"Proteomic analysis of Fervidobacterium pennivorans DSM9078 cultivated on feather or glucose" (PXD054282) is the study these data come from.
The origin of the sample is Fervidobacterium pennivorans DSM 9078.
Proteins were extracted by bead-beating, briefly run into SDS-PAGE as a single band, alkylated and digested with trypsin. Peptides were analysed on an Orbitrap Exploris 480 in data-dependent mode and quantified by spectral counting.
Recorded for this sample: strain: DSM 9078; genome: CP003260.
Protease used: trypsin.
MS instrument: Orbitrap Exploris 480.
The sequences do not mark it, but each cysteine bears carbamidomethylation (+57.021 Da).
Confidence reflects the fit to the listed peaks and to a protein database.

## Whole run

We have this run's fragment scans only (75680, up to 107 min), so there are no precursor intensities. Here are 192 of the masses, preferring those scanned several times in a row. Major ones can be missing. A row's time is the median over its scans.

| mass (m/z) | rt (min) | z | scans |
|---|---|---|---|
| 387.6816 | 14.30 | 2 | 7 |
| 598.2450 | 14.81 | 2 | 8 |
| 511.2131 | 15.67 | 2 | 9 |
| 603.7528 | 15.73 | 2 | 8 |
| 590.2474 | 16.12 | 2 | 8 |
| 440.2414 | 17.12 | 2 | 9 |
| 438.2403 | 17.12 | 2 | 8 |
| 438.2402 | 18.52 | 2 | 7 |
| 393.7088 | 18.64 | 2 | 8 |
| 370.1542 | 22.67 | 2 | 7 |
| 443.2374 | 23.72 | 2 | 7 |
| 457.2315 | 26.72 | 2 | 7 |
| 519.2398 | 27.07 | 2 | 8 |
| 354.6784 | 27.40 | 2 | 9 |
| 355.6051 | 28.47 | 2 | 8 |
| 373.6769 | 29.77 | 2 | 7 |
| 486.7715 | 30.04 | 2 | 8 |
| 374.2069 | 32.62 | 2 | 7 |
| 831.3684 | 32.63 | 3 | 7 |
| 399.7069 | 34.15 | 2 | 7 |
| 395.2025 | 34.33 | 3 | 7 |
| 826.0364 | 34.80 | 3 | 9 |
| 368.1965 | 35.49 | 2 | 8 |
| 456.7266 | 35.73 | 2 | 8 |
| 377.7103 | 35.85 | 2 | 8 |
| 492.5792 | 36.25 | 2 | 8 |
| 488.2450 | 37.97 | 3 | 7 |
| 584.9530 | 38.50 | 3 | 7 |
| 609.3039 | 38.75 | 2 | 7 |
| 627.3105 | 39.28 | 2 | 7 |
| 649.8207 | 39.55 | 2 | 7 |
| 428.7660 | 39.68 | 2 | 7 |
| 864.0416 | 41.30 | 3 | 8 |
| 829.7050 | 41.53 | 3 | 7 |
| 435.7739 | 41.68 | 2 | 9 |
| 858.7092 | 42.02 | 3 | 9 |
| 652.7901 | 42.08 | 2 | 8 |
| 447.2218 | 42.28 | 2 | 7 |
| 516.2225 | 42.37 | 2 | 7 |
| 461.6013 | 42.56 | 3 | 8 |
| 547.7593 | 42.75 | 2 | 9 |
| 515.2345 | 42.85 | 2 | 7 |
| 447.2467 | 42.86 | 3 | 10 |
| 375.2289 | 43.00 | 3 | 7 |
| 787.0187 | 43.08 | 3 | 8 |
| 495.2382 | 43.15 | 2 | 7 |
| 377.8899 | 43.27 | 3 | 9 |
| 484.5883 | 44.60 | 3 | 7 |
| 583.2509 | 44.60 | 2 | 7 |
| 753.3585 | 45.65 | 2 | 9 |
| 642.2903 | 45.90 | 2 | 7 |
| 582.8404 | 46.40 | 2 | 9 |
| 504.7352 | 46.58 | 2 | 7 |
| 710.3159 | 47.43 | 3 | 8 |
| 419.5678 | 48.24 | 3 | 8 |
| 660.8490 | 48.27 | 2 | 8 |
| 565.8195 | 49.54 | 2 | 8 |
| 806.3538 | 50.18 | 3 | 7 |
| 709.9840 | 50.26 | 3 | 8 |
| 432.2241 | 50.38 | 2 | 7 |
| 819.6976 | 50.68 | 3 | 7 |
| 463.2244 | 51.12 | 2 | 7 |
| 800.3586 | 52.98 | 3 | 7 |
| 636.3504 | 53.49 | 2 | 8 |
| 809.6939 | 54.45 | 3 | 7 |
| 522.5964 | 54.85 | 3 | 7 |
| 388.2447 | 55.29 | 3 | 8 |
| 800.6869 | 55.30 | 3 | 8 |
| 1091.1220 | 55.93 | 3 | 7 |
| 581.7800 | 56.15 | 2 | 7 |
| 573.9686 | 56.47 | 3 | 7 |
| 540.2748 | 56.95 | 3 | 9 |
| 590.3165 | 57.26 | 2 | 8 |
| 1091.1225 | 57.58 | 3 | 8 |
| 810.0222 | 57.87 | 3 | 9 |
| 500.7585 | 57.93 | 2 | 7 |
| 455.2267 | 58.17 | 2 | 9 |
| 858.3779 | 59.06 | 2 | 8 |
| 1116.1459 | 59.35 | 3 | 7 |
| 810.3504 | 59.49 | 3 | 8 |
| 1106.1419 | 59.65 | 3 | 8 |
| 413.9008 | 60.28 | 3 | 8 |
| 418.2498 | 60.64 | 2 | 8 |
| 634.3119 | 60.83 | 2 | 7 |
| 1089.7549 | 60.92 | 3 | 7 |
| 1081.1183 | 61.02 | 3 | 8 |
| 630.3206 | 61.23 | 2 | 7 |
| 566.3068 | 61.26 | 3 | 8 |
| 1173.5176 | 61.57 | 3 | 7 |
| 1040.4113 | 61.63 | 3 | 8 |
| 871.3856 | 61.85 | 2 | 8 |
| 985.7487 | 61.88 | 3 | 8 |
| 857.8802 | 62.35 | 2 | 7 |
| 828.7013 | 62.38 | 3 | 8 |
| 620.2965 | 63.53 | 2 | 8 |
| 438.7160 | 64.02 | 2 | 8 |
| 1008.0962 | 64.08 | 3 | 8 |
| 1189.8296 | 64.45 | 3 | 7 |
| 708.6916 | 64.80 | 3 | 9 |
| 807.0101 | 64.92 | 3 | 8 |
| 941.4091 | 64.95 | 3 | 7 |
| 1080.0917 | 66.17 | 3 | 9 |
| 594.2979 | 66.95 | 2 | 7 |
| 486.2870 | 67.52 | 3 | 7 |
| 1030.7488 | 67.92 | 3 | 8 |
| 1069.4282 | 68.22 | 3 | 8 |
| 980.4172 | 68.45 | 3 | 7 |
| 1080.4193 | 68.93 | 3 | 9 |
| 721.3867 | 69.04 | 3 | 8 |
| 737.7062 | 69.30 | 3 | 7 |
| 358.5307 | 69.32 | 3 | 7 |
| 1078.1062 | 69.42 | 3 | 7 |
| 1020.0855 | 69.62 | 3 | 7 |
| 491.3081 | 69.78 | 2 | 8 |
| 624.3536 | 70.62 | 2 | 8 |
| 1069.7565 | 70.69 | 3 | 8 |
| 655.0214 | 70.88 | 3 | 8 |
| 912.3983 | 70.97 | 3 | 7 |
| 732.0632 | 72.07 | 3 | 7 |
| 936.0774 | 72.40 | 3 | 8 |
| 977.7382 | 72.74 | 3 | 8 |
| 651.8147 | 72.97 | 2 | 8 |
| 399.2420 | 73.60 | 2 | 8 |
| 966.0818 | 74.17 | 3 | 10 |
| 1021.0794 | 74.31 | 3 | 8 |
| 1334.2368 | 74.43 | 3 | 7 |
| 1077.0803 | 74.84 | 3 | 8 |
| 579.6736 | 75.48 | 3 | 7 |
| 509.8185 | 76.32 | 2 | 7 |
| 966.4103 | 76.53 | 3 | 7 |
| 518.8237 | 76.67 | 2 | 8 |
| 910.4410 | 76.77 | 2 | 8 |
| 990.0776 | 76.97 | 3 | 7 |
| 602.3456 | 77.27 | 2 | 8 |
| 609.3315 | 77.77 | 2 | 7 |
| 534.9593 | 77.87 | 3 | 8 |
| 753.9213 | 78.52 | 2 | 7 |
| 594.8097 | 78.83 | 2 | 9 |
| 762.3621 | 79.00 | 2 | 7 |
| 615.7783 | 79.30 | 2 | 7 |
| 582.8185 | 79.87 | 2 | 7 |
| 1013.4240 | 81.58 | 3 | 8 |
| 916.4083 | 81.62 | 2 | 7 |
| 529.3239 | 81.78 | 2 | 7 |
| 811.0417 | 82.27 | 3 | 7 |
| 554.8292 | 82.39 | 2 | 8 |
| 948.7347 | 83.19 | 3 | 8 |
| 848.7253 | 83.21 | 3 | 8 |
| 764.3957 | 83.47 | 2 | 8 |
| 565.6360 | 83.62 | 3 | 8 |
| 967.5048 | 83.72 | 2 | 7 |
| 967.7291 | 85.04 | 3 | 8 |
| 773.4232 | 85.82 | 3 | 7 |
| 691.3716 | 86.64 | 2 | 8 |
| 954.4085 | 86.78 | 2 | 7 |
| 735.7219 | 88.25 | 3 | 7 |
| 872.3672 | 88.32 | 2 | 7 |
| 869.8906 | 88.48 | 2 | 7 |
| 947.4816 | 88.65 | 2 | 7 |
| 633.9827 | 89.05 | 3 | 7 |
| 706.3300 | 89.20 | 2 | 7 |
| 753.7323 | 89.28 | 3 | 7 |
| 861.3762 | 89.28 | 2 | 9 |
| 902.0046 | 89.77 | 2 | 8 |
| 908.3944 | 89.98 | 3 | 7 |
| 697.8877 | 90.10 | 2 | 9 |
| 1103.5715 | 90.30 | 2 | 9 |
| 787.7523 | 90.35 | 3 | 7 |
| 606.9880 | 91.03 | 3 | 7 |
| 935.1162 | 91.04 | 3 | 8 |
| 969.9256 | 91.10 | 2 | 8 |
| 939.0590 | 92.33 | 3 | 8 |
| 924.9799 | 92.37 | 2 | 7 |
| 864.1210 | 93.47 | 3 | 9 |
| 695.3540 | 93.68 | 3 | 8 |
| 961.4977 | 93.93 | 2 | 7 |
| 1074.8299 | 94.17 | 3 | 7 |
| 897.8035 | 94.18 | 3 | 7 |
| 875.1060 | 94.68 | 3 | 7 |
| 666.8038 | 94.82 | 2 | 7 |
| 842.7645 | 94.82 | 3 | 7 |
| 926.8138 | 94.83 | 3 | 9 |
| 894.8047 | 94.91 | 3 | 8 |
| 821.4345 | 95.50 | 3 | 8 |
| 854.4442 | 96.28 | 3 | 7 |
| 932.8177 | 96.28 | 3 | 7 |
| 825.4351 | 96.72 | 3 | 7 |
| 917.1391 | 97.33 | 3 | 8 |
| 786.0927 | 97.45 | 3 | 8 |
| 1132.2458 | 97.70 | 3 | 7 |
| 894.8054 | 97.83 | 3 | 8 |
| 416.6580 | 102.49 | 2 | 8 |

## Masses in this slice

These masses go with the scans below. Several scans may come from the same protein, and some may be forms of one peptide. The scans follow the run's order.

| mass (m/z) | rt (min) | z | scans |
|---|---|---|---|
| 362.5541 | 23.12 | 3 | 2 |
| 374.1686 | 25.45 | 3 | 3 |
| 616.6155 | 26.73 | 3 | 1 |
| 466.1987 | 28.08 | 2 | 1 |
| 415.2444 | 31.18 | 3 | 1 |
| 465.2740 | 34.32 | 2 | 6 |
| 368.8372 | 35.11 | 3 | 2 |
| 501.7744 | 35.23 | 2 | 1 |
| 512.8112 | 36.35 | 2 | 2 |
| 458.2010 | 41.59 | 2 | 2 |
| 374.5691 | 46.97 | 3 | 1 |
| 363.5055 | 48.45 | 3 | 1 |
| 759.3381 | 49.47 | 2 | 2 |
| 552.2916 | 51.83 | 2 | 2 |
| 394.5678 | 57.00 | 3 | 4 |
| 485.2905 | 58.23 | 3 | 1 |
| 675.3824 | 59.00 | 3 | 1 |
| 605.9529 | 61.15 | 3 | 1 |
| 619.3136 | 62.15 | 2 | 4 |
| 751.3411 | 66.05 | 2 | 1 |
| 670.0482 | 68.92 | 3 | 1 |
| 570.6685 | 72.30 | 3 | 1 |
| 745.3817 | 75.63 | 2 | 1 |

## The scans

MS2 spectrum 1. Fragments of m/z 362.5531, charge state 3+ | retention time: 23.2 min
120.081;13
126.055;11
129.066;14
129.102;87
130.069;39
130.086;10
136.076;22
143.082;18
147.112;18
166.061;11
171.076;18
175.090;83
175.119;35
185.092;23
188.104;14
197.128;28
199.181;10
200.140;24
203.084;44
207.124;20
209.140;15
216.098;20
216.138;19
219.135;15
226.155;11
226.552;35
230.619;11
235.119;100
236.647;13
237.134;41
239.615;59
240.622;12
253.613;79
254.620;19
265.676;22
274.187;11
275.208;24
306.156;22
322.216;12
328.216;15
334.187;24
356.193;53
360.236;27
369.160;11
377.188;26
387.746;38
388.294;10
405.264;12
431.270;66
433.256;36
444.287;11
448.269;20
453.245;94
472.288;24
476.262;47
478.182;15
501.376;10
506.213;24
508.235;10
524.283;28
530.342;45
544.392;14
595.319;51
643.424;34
ID: NTNLLVAGKR (secure, 99%)
Source protein: Adenosylhomocysteinase (Ferpe_0375, H9UAH2)
Peak annotations:
y4: 431.270
y5: 530.342
y1: 175.119
y6: 643.424
y3: 360.236
y5(2+): 265.676
b2: 216.098
y4(2+): 216.138
a2: 188.104
y6(2+): 322.216

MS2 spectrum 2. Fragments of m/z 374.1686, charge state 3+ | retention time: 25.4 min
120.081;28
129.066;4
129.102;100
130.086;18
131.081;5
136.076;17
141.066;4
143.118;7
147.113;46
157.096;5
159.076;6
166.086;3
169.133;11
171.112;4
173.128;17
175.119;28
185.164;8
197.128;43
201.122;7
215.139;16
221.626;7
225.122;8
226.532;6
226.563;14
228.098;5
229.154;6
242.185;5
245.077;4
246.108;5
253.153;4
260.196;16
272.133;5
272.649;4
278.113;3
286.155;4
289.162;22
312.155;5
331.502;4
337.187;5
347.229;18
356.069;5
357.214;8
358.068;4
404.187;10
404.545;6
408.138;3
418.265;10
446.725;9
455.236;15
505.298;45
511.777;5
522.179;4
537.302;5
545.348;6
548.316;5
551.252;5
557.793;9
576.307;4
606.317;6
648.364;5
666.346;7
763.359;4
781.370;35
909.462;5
ID: M(ox)KFM(ox)FDNR (probable, 90%)
Source protein: Adenosylhomocysteinase (Ferpe_0375, H9UAH2)
Peak annotations:
y1: 175.119
Imm-F: 120.081
y2: 289.162
y3: 404.187
y4: 551.252
y7-64: 909.462
y2-17: 272.133

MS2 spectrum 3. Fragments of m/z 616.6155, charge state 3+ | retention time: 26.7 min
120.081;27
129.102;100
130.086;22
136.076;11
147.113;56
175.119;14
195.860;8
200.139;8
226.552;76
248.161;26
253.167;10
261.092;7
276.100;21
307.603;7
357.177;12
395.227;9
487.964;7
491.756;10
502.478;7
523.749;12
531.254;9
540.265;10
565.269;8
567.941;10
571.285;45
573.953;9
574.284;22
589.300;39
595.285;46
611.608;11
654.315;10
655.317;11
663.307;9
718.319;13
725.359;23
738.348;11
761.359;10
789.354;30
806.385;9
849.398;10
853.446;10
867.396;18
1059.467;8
ID: IRDADM(ox)AKEM(ox)MEFTK (probable, 90%); else IRDADM(ox)AKEMM(ox)EFTK (outside chance, 10%)
Source protein: Flagellin (Ferpe_1852, H9UEF9)
Peak annotations (first sequence):
y1-18: 129.102
y1: 147.113
precursor-64(3+): 595.285
b5: 571.285
b7: 789.354
Imm-F: 120.081
y2: 248.161
b7-64: 725.359
y1-17: 130.086
y7-64: 867.396
b6: 718.319
b9(2+): 523.749
y5: 655.317
y6-64: 738.348
b2-17: 253.167
b6-64: 654.315
b8-64: 853.446
a7: 761.359
y3: 395.227
y8: 1059.467

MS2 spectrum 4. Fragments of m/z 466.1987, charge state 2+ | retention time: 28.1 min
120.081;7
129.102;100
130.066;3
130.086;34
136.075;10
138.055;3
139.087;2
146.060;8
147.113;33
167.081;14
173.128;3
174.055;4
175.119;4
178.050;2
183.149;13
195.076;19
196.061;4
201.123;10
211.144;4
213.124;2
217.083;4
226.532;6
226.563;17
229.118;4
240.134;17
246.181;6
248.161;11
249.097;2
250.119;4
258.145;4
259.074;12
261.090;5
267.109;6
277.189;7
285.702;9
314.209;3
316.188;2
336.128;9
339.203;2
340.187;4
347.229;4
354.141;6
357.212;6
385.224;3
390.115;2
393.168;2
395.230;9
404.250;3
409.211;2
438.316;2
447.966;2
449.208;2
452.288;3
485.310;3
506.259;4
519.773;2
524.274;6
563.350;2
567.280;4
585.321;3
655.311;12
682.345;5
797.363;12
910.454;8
Relative to scan 3, this peptide measures about 916.44 Da lighter. The peaks in common include scan 3's y1, y2, y3 and y5.
ID: EM(ox)MEFTK (probable, 95%)
Source protein: Flagellin (Ferpe_1852, H9UEF9)
Peak annotations:
y1-18: 129.102
y1-17: 130.086
y1: 147.113
b2-18: 259.074
y5: 655.311
y2: 248.161
y3: 395.230
Imm-F: 120.081
y4: 524.274
y4-18: 506.259
y6-17(2+): 393.168
b3-18: 390.115

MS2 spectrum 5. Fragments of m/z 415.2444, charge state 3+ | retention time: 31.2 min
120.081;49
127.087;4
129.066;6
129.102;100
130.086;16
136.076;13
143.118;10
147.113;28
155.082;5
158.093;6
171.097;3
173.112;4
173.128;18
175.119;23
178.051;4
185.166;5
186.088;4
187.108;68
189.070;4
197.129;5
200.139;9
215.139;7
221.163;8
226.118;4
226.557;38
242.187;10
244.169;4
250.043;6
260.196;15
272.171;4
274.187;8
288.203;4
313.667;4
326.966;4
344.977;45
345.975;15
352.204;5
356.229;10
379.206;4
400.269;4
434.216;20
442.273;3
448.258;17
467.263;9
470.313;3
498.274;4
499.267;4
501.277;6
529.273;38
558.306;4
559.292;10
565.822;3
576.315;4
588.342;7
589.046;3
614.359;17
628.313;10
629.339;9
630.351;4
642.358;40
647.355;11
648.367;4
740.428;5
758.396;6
ID: LKNLQAQGMLK (secure, 99%)
Source protein: Adenosylhomocysteinase (Ferpe_0375, H9UAH2)
Peak annotations:
y1-18: 129.102
y1: 147.113
y4: 448.258
y1-17: 130.086
y2: 260.196
y6: 647.355
b2: 242.187
y5-17: 559.292
b3: 356.229
y5: 576.315
y10(2+): 565.822

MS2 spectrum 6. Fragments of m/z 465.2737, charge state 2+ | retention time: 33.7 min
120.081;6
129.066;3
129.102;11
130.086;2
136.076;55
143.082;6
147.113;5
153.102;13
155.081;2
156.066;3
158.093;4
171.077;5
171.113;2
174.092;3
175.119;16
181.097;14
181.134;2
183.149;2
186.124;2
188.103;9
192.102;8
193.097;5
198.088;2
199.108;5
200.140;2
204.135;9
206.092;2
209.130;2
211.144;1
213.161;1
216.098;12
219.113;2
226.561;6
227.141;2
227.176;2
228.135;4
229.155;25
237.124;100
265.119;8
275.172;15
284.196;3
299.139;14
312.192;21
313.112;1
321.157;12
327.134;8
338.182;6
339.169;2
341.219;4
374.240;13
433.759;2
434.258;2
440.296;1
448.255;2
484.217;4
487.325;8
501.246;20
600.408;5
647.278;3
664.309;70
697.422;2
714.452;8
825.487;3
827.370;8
Compared with scan 1, this peptide measures about 156.10 Da lighter. Recurring here: that scan's b2. Shifted by that mass: scan 1's y3 to 204.135 (y2 here), y4 to 275.172 (y3 here), y5 to 374.240 (y4 here), y6 to 487.325 (y5 here).
ID: NTNLLVAGK (secure, 99%)
Source protein: Adenosylhomocysteinase (Ferpe_0375, H9UAH2)
Peak annotations:
y3: 275.172
y4: 374.240
b2: 216.098
y1-18: 129.102
a2: 188.103
y2: 204.135
y7: 714.452
y5: 487.325
y6: 600.408
y1: 147.113
y1-17: 130.086
y2-18: 186.124
b2-18: 198.088
y7-17: 697.422
b3-17: 313.112

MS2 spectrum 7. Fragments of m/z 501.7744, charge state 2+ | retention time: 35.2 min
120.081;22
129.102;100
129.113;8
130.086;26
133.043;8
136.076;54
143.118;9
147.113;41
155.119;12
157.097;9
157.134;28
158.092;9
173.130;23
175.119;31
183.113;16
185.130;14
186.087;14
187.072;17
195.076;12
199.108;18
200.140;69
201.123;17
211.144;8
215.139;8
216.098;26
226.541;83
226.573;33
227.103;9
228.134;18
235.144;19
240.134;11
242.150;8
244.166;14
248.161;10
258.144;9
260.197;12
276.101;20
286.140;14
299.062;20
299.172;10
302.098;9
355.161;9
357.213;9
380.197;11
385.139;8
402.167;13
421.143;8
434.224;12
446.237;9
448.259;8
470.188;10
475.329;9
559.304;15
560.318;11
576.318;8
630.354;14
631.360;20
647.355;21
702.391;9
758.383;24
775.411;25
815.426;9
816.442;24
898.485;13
Compared with scan 5, this peptide measures about 241.18 Da lighter. Shared peaks include scan 5's y1, y2, y4, y5 and y6.
ID: NLQAQGMLK (secure, 99%)
Source protein: Adenosylhomocysteinase (Ferpe_0375, H9UAH2)
Peak annotations:
y1-18: 129.102
a2: 200.140
y1: 147.113
y1-17: 130.086
y7: 775.411
y7-17: 758.383
y6: 647.355
b2: 228.134
y2: 260.197
y5: 576.318
y4: 448.259

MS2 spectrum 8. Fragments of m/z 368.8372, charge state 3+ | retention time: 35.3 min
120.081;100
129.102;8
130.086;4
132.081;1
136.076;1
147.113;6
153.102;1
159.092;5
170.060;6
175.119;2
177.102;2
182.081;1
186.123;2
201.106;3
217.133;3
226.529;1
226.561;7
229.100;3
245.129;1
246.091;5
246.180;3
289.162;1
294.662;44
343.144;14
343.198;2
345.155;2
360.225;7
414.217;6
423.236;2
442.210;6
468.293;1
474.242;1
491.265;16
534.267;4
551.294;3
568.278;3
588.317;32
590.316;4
ID: MKFM(ox)FDNR (uncertain, 50%); else M(ox)KFMFDNR (outside chance, 25%); else something unlisted (outside chance, 25%)
Source protein: Adenosylhomocysteinase (Ferpe_0375, H9UAH2), if the peptide is right
Peak annotations (first sequence):
Imm-F: 120.081
y1: 175.119
y2: 289.162

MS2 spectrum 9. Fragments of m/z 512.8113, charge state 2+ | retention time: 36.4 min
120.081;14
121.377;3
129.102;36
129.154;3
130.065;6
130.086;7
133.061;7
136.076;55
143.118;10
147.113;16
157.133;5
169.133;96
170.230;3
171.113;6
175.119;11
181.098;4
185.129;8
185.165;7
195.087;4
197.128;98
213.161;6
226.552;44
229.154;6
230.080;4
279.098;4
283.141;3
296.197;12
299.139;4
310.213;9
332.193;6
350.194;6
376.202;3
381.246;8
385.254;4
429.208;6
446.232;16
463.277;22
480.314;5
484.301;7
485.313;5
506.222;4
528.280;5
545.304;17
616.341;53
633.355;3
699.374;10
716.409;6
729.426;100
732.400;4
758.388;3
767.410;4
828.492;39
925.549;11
ID: VPVIAVNNAK (secure, 99%)
Source protein: Adenosylhomocysteinase (Ferpe_0375, H9UAH2)
Peak annotations:
y7: 729.426
b2: 197.128
a2: 169.133
y6: 616.341
y8: 828.492
y1-18: 129.102
y9(2+): 463.277
y5: 545.304
y1: 147.113
y4: 446.232
b3: 296.197
y9: 925.549
AV-28 internal: 143.118
PVI internal: 310.213
IA internal: 185.129
y1-17: 130.086
VI-28 internal: 185.165
VI internal: 213.161
y3: 332.193
y4-17: 429.208
AV internal: 171.113
y5-17: 528.280
IA-28 internal: 157.133
b5: 480.314

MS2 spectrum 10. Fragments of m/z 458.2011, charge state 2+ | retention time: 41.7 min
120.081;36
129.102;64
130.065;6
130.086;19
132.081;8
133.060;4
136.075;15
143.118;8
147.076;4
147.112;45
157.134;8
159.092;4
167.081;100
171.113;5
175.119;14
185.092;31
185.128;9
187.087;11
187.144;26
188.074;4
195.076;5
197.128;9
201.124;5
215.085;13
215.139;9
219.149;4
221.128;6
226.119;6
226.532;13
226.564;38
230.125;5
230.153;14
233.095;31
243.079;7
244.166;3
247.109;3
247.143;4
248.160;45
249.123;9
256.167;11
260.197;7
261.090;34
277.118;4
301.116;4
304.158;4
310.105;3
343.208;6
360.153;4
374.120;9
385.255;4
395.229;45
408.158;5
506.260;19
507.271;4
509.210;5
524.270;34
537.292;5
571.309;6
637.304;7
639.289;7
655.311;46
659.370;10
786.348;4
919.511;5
Compared with scan 4, the neutral mass is about 16.00 Da lighter. Recurring here: that scan's y1, y2, y3, y4 and y5.
ID: EMMEFTK (secure, 99%)
Source protein: Flagellin (Ferpe_1852, H9UEF9)
Peak annotations:
y1-18: 129.102
y5: 655.311
y2: 248.160
y1: 147.112
y3: 395.229
Imm-F: 120.081
y4: 524.270
b2: 261.090
a2: 233.095
y1-17: 130.086
y4-18: 506.260
y2-18: 230.153
FT internal: 249.123
b3-18: 374.120
b2-18: 243.079
y5-18: 637.304
FT-28 internal: 221.128
MEF internal: 408.158
y6: 786.348
EF internal: 277.118

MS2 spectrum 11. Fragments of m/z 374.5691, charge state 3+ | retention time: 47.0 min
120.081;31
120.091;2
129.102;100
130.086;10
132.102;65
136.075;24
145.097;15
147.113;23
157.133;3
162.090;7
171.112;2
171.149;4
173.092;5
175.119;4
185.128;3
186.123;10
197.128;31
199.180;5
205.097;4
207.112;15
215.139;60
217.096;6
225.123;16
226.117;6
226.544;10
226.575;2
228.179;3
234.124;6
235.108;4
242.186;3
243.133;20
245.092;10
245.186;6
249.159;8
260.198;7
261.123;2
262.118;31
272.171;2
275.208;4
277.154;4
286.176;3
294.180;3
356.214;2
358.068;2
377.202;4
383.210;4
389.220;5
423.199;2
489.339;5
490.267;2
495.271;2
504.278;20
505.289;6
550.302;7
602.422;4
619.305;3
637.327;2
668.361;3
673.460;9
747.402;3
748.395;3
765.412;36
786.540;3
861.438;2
ID: TAYLAITLKK (probable, 90%)
Source protein: Adenosylhomocysteinase (Ferpe_0375, H9UAH2)
Peak annotations:
y1-18: 129.102
Imm-Y: 136.075
y1: 147.113
a2: 145.097
y1-17: 130.086
y6: 673.460
y4: 489.339
b2: 173.092
y2: 275.208
y5: 602.422
y7: 786.540

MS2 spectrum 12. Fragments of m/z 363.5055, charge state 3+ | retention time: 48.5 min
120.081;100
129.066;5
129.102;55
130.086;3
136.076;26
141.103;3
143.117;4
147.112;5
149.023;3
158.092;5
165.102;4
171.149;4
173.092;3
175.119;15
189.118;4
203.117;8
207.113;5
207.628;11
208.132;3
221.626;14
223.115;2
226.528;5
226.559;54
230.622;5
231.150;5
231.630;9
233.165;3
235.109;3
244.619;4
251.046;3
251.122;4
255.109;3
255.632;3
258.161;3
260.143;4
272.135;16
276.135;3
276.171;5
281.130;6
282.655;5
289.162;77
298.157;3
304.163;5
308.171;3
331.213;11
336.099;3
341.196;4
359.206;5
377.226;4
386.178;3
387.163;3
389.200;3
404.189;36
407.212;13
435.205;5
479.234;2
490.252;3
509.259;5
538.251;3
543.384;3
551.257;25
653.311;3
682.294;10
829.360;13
Against scan 2, this peptide measures about 31.99 Da lighter. Shared peaks include that scan's y1, y2, y3 and y4.
ID: MKFMFDNR (secure, 99%)
Source protein: Adenosylhomocysteinase (Ferpe_0375, H9UAH2)
Peak annotations:
Imm-F: 120.081
y2: 289.162
y3: 404.189
y4: 551.257
y2-17: 272.135
y1: 175.119
y6: 829.360
b3: 407.212
y5: 682.294
KF internal: 276.171
y1-17: 158.092
b2: 260.143
y3-17: 387.163
y3-18: 386.178
b4: 538.251
b3-18: 389.200
y4(2+): 276.135
y7(2+): 479.234

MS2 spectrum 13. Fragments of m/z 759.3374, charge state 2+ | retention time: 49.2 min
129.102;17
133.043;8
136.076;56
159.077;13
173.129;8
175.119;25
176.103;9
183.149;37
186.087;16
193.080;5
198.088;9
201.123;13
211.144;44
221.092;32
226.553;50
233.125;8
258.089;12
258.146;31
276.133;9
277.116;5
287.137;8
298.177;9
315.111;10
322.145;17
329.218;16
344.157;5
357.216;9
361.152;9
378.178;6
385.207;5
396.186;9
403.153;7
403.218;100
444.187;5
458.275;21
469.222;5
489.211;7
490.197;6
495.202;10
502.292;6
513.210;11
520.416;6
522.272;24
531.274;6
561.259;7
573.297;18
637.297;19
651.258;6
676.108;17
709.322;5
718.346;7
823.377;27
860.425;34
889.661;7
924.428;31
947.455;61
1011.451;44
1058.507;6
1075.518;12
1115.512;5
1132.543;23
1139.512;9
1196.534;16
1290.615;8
ID: YGTGQSTWDSIM(ox)R (secure, 99%)
Source protein: Adenosylhomocysteinase (Ferpe_0375, H9UAH2)
Peak annotations:
y8-64: 947.455
Imm-Y: 136.076
y8: 1011.451
y7-64: 860.425
b2: 221.092
y7: 924.428
y6: 823.377
y1: 175.119
y4: 522.272
y10-64: 1132.543
y4-64: 458.275
y5: 637.297
y5-64: 573.297
b3: 322.145
b11: 1196.534
y9-64: 1075.518
b4-18: 361.152
y9: 1139.512
y12-64: 1290.615
TGQ internal: 287.137
b5-18: 489.211
y9-18(2+): 561.259
b5-17: 490.197
GTGQ internal: 344.157

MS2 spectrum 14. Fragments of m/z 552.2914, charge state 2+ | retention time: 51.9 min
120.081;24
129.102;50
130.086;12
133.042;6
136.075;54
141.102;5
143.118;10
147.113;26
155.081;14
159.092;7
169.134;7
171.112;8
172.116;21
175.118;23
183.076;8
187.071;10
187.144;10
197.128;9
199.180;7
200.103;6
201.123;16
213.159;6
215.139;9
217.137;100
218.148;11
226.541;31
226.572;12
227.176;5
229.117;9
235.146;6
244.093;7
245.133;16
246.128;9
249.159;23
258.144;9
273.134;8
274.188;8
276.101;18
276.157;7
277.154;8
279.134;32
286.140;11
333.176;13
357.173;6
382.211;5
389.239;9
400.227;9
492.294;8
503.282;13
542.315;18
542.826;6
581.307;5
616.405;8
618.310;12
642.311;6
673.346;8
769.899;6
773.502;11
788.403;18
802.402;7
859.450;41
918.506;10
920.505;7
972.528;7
ID: MIAGIDAVDAK (secure, 99%)
Source protein: Flagellin (Ferpe_1852, H9UEF9)
Peak annotations:
a2: 217.137
y1-18: 129.102
y9: 859.450
y1: 147.113
y8: 788.403
b2: 245.133
y2-17: 201.123
y5: 503.282
y3: 333.176
y6: 618.310
y1-17: 130.086
GID internal: 286.140
y2: 218.148
y10: 972.528
AGID internal: 357.173

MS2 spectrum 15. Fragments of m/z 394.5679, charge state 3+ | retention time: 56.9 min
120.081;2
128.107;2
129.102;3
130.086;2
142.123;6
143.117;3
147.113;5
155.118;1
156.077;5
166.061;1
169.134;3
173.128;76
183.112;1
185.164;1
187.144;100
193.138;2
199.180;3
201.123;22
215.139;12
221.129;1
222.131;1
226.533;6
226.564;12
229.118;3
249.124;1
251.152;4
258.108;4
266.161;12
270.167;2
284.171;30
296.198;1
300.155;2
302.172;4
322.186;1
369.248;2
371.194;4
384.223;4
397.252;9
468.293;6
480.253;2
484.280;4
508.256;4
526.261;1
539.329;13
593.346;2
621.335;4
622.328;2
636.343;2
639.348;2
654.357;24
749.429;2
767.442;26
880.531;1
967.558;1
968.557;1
ID: TISIIDAAIHK (secure, 99%)
Source protein: Flagellin (Ferpe_1852, H9UEF9)
Peak annotations:
a2: 187.144
IS-28 internal: 173.128
y2: 284.171
y7: 767.442
y6: 654.357
IS internal: 201.123
y5: 539.329
y2-18: 266.161
b2: 215.139
y3: 397.252
y4: 468.293
y1: 147.113
y7(2+): 384.223
IDAA internal: 371.194
b3: 302.172
IH internal: 251.152
DAA internal: 258.108
y9(2+): 484.280
ID internal: 229.118
y1-18: 129.102
y7-18: 749.429
y1-17: 130.086
y6-18: 636.343
y5(2+): 270.167
IDA internal: 300.155
AIH internal: 322.186
y8: 880.531
IS-18 internal: 183.112
y9 13C: 968.557
y9: 967.558

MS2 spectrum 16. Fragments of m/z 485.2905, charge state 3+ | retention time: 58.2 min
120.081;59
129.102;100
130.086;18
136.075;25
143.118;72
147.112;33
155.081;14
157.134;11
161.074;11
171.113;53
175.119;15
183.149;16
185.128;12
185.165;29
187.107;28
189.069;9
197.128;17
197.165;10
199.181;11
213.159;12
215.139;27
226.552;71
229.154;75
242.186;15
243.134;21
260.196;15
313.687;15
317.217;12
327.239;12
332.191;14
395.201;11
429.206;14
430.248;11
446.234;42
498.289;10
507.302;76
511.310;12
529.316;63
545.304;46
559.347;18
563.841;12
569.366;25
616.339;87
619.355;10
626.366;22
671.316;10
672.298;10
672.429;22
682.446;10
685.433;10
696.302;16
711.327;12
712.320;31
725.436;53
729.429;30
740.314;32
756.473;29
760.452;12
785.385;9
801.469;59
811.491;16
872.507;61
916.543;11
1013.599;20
Compared with scan 9, this peptide measures about 429.24 Da heavier. Shared peaks include scan 9's y1, y3, y4, y5, y6 and y7. Shifted by that mass: that scan's b2 to 626.366 (b6 here), b3 to 725.436 (b7 here).
ID: GMLKVPVIAVNNAK (secure, 99%)
Source protein: Adenosylhomocysteinase (Ferpe_0375, H9UAH2)
Peak annotations:
y1-18: 129.102
y6: 616.339
b5: 529.316
b7: 725.436
y5: 545.304
y4: 446.234
y1: 147.112
y7: 729.429
b6: 626.366
y1-17: 130.086
b6(2+): 313.687
y3: 332.191
y4-17: 429.206
b5-18: 511.310
a2: 161.074
b4: 430.248
b2: 189.069

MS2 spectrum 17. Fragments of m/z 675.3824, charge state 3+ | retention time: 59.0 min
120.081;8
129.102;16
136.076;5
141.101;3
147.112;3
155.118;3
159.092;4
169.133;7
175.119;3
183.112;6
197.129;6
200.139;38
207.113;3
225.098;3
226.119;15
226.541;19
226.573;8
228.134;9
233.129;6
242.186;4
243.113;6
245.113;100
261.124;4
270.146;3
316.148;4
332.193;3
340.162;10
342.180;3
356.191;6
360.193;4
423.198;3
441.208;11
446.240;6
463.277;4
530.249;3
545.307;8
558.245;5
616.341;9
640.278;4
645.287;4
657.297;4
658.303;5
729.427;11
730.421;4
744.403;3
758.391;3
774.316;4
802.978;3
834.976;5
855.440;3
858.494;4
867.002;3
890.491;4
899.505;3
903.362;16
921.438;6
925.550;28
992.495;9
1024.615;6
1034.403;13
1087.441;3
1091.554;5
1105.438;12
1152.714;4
Relative to scan 16, the neutral mass is about 570.28 Da heavier. The peaks in common include scan 16's y1, y3, y4, y5, y6 and y7.
ID: NLQAQGM(ox)LKVPVIAVNNAK (secure, 99%)
Source protein: Adenosylhomocysteinase (Ferpe_0375, H9UAH2)
Peak annotations:
a2: 200.139
y9: 925.550
y1-18: 129.102
y7: 729.427
y6: 616.341
b2: 228.134
y5: 545.307
b3: 356.191
y4: 446.240
y10: 1024.615
y16(2+): 834.976
y17-17(2+): 890.491
y11: 1152.714
y9(2+): 463.277
y1: 147.112
y16-64(2+): 802.978
y3: 332.193

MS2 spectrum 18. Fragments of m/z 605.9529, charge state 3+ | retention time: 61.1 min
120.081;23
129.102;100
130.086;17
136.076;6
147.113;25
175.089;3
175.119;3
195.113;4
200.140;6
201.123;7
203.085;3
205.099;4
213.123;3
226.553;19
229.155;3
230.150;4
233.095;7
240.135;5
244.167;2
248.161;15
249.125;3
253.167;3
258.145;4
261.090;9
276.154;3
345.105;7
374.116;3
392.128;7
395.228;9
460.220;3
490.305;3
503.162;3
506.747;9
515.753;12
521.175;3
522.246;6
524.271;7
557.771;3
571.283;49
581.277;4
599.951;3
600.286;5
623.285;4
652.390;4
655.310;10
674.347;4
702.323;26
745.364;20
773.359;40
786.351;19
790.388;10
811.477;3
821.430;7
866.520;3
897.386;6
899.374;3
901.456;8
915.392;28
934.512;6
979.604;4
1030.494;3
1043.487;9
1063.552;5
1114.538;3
Relative to scan 3, the neutral mass is about 31.99 Da lighter. Recurring here: that scan's b5, y1, y2, y3 and y5.
ID: IRDADMAKEMMEFTK (secure, 99%)
Source protein: Flagellin (Ferpe_1852, H9UEF9)
Peak annotations:
y1-18: 129.102
b5: 571.283
b7: 773.359
y7: 915.392
b6: 702.323
y1: 147.113
Imm-F: 120.081
a7: 745.364
y6: 786.351
y1-17: 130.086
y2: 248.161
b9(2+): 515.753
y5: 655.310
EM internal: 261.090
y3: 395.228
b9-18(2+): 506.747
y8: 1043.487
b8: 901.456
y4: 524.271
EM-28 internal: 233.095
EMM internal: 392.128
y8(2+): 522.246
y7-18: 897.386
AK internal: 200.140
KE-18 internal: 240.135
precursor-18(3+) 13C: 600.286
y10(2+): 623.285
KE internal: 258.145
b10(2+): 581.277
y2-18: 230.150
b2-17: 253.167
y9(2+): 557.771
MA internal: 203.085
MAKE internal: 460.220
FT internal: 249.125
MA-28 internal: 175.089
EMME internal: 521.175
precursor-18(3+): 599.951
b9: 1030.494

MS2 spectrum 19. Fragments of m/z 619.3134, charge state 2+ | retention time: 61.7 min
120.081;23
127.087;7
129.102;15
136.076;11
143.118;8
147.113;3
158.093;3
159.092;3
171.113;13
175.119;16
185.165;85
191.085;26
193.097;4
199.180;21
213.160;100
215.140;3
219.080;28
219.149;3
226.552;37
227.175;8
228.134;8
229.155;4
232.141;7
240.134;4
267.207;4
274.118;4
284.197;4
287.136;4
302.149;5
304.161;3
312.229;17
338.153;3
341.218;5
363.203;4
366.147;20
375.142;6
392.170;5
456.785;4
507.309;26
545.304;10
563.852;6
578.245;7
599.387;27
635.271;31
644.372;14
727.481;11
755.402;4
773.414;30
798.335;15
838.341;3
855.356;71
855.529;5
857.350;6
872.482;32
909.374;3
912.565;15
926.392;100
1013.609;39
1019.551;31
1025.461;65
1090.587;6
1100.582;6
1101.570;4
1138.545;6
ID: VLVAGYGWCGR (secure, 99%)
Source protein: Adenosylhomocysteinase (Ferpe_0375, H9UAH2)
Peak annotations:
b2: 213.160
y8: 926.392
a2: 185.165
y7: 855.356
y9: 1025.461
y5: 635.271
b3: 312.229
y1: 175.119
y6: 798.335
VA internal: 171.113
Imm-Y: 136.076
VA-28 internal: 143.118
VAG internal: 228.134
y2: 232.141
y4: 578.245
y10: 1138.545
y3-17: 375.142
y3: 392.170
LVAG internal: 341.218
LVA internal: 284.197
y1-17: 158.093
y8-17: 909.374
Imm-W: 159.092
Probable second peptide in the scan: M(ox)AFVEVLQER [z=2] - b2 219.080, y2 304.161, b3 366.147, y4 545.304, y5 644.372, y6 773.414, y7 872.482, y8 1019.551, y9 1090.587

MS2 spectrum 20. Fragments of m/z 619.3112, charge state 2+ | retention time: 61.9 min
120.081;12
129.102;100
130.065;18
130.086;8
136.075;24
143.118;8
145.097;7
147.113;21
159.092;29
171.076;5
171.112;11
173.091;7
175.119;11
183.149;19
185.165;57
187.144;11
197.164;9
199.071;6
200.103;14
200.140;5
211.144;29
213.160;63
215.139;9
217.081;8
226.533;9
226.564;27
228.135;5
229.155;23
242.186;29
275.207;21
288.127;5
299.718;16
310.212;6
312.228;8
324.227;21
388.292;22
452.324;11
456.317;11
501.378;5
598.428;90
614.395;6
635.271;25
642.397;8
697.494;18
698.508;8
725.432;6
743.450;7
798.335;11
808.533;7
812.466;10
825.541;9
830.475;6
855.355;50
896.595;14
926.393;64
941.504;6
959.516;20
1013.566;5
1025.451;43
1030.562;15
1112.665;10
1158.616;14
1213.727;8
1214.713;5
The same precursor as scan 19 and at about the same time. Recurring here: scan 19's b2, b3, y1, y5, y6, y7 and y8.
ID: VLVAGYGWCGR (secure, 99%)
Source protein: Adenosylhomocysteinase (Ferpe_0375, H9UAH2)
Peak annotations:
y8: 926.393
b2: 213.160
a2: 185.165
y7: 855.355
Imm-W: 159.092
y5: 635.271
Imm-Y: 136.075
y6: 798.335
y1: 175.119
b3: 312.228
VAG internal: 228.135
Probable second peptide in the scan: KITIWTSEAQVPILKK [z=3] - y1 147.113, b2 242.186, y2 275.207, y3 388.292, b4 456.317, y4 501.378, y5 598.428, b5 642.397, y6 697.494, b6 743.450, b7 830.475, y8 896.595, b8 959.516, b9 1030.562, y10 1112.665, b10 1158.616

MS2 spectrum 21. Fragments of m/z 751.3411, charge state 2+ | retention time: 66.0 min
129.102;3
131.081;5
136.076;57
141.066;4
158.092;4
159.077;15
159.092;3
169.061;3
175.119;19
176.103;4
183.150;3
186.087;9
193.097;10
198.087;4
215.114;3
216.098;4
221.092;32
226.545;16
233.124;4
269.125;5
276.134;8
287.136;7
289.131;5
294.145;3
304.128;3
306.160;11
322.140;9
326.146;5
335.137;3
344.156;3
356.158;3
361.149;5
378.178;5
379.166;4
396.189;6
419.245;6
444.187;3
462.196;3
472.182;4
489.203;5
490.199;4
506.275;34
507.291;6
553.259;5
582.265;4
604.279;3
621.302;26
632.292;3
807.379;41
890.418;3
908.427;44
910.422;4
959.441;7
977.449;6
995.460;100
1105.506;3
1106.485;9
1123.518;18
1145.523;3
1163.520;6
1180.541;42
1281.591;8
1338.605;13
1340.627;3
Compared with scan 13, the neutral mass is about 15.99 Da lighter. Recurring here: that scan's b2, b3 and y1. Shifted by that mass: scan 13's y4 to 506.275, y5 to 621.302, y6 to 807.379, y7 to 908.427, y8 to 995.460.
ID: YGTGQSTWDSIMR (secure, 99%)
Source protein: Adenosylhomocysteinase (Ferpe_0375, H9UAH2)
Peak annotations:
y8: 995.460
Imm-Y: 136.076
y7: 908.427
y10: 1180.541
y6: 807.379
y4: 506.275
b2: 221.092
y5: 621.302
y1: 175.119
y9: 1123.518
GT internal: 159.077
y12: 1338.605
y2: 306.160
a2: 193.097
GQ internal: 186.087
b3: 322.140
y9-17: 1106.485
y11: 1281.591
TGQ internal: 287.136
y10-17: 1163.520
y3: 419.245
y8-18: 977.449
b4-18: 361.149
b5-18: 489.203
TGQ-18 internal: 269.125
y2-17: 289.131
GT-28 internal: 131.081
y9-18(2+): 553.259
y10-17(2+): 582.265
QS internal: 216.098
QS-18 internal: 198.087
y1-17: 158.092
GT-18 internal: 141.066
GTGQ internal: 344.156
y11-18(2+): 632.292
Imm-W: 159.092
y7-18: 890.418
a3: 294.145
b3-18: 304.128
y5-17: 604.279
y9-18: 1105.506

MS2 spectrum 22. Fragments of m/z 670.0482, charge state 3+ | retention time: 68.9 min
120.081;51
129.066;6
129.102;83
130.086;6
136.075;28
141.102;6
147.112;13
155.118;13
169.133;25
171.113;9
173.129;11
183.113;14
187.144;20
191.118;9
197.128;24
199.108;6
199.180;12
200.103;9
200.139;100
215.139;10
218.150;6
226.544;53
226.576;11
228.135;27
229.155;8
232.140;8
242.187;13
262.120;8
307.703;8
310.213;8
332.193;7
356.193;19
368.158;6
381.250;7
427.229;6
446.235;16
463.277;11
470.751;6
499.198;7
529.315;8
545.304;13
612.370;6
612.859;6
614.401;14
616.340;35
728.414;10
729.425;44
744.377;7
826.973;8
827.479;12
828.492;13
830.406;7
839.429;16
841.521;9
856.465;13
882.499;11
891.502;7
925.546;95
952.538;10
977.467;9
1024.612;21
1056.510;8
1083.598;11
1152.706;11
Relative to scan 17, the neutral mass is about 16.00 Da lighter. The peaks in common include scan 17's y4, y5, y6, y7, y9, y9(2+), y10 and y11. Shifted by that mass, divided by the ion's charge: that scan's y16(2+) to 826.973.
ID: NLQAQGMLKVPVIAVNNAK (secure, 99%)
Source protein: Adenosylhomocysteinase (Ferpe_0375, H9UAH2)
Peak annotations:
a2: 200.139
y9: 925.546
y1-18: 129.102
y7: 729.425
y6: 616.340
b2: 228.135
VP-28 internal: 169.133
VP internal: 197.128
y10: 1024.612
b3: 356.193
y4: 446.235
y5: 545.304
LK internal: 242.187
y8: 828.492
y1: 147.112
y16(2+) 13C: 827.479
y11: 1152.706
b10: 1083.598
y9(2+): 463.277
y17-17(2+): 882.499
AV internal: 171.113
QA internal: 200.103
PVI internal: 310.213
y16(2+): 826.973
y3: 332.193
PVIA internal: 381.250
y1-17: 130.086
y2: 218.150
b4: 427.229

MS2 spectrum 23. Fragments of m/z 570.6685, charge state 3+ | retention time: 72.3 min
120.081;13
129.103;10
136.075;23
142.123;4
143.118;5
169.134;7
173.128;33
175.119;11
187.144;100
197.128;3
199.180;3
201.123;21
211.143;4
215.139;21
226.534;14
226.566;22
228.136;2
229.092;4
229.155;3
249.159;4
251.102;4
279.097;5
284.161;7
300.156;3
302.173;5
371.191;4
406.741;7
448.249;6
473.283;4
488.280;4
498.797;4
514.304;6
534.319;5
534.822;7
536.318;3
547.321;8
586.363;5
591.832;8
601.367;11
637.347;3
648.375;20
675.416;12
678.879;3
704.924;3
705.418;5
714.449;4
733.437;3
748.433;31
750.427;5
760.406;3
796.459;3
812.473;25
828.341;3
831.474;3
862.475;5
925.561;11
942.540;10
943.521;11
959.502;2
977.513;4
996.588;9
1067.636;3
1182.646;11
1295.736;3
Against scan 15, this peptide measures about 528.30 Da heavier. Shared peaks include that scan's b2 and b3. Moved by the same mass: that scan's y1 to 675.416 (y6 here), y2 to 812.473 (y7 here), y3 to 925.561 (y8 here), y4 to 996.588 (y9 here), y5 to 1067.636 (y10 here).
ID: TISIIDAAIHKVSSVR (secure, 99%)
Source protein: Flagellin (Ferpe_1852, H9UEF9)
Peak annotations:
a2: 187.144
IS-28 internal: 173.128
y14(2+): 748.433
y7: 812.473
b2: 215.139
IS internal: 201.123
y12(2+): 648.375
y6: 675.416
y8: 925.561
y11: 1182.646
y1: 175.119
y9: 996.588
y5: 547.321
y11(2+): 591.832
b3-18: 284.161
y7(2+): 406.741
y4: 448.249
b3: 302.173
y10(2+): 534.319
y9(2+): 498.797
IDAA internal: 371.191
y10: 1067.636
y13(2+): 704.924
y12: 1295.736
b2-18: 197.128
IDA internal: 300.156
y15-17(2+): 796.459

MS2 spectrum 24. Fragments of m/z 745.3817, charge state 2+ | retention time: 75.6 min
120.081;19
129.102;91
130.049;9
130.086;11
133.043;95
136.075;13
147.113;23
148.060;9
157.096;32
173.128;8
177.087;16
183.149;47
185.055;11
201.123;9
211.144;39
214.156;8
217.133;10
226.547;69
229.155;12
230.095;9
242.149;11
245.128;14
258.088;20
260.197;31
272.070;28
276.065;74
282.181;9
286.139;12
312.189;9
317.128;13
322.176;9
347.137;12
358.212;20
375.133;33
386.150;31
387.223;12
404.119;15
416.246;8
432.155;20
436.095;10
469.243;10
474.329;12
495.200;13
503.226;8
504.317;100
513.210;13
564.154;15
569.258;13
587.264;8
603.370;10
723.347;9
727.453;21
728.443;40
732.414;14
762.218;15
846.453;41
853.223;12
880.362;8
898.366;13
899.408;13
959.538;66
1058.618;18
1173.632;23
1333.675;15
ID: GVCDVLNEETILK (secure, 99%)
Source protein: Adenosylhomocysteinase (Ferpe_0375, H9UAH2)
Peak annotations:
Imm-C(cam): 133.043
a2: 129.102
y8: 959.538
y7: 846.453
VCD internal: 375.133
b2: 157.096
y2: 260.197
y1: 147.113
y10: 1173.632
b4: 432.155
y9: 1058.618
y11: 1333.675
y6: 732.414
b5-18: 513.210
b3: 317.128
y4: 474.329
y1-17: 130.086
y5: 603.370

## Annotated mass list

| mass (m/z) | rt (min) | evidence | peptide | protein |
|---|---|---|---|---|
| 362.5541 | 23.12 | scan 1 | NTNLLVAGKR | Adenosylhomocysteinase (H9UAH2) |
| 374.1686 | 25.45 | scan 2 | M(ox)KFM(ox)FDNR | Adenosylhomocysteinase (H9UAH2) |
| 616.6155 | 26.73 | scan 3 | IRDADM(ox)AKEM(ox)MEFTK (site uncertain) | Flagellin (H9UEF9) |
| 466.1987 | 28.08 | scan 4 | EM(ox)MEFTK | Flagellin (H9UEF9) |
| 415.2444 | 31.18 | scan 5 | LKNLQAQGMLK | Adenosylhomocysteinase (H9UAH2) |
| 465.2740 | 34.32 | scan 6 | NTNLLVAGK | Adenosylhomocysteinase (H9UAH2) |
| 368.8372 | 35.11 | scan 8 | MKFM(ox)FDNR (only a guess) | Adenosylhomocysteinase (H9UAH2), if the peptide is right |
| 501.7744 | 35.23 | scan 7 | NLQAQGMLK | Adenosylhomocysteinase (H9UAH2) |
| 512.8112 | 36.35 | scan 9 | VPVIAVNNAK | Adenosylhomocysteinase (H9UAH2) |
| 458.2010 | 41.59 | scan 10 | EMMEFTK | Flagellin (H9UEF9) |
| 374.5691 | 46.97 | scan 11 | TAYLAITLKK | Adenosylhomocysteinase (H9UAH2) |
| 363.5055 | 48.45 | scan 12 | MKFMFDNR | Adenosylhomocysteinase (H9UAH2) |
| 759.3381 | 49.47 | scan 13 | YGTGQSTWDSIM(ox)R | Adenosylhomocysteinase (H9UAH2) |
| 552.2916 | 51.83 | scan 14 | MIAGIDAVDAK | Flagellin (H9UEF9) |
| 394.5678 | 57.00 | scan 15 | TISIIDAAIHK | Flagellin (H9UEF9) |
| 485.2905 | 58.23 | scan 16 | GMLKVPVIAVNNAK | Adenosylhomocysteinase (H9UAH2) |
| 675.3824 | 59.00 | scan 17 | NLQAQGM(ox)LKVPVIAVNNAK | Adenosylhomocysteinase (H9UAH2) |
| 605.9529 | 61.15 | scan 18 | IRDADMAKEMMEFTK | Flagellin (H9UEF9) |
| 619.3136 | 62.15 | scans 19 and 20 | VLVAGYGWCGR | Adenosylhomocysteinase (H9UAH2) |
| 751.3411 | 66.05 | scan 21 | YGTGQSTWDSIMR | Adenosylhomocysteinase (H9UAH2) |
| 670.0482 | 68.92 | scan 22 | NLQAQGMLKVPVIAVNNAK | Adenosylhomocysteinase (H9UAH2) |
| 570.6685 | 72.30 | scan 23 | TISIIDAAIHKVSSVR | Flagellin (H9UEF9) |
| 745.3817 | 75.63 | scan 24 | GVCDVLNEETILK | Adenosylhomocysteinase (H9UAH2) |

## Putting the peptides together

- Scans 1, 2, 5, 6, 7, 9, 11, 12, 13, 16, 17, 19, 20, 21, 22 and 24: 12 peptides of Adenosylhomocysteinase (Ferpe_0375, H9UAH2). These scans cover residues 51-60, 152-214 and 265-277 of its 407 residues. Scan 8 may belong here too.
- Scans 3, 4, 10, 14, 15, 18 and 23: 5 peptides of Flagellin (Ferpe_1852, H9UEF9). These scans cover residues 272-282, 302-317 and 348-362 of its 390 residues.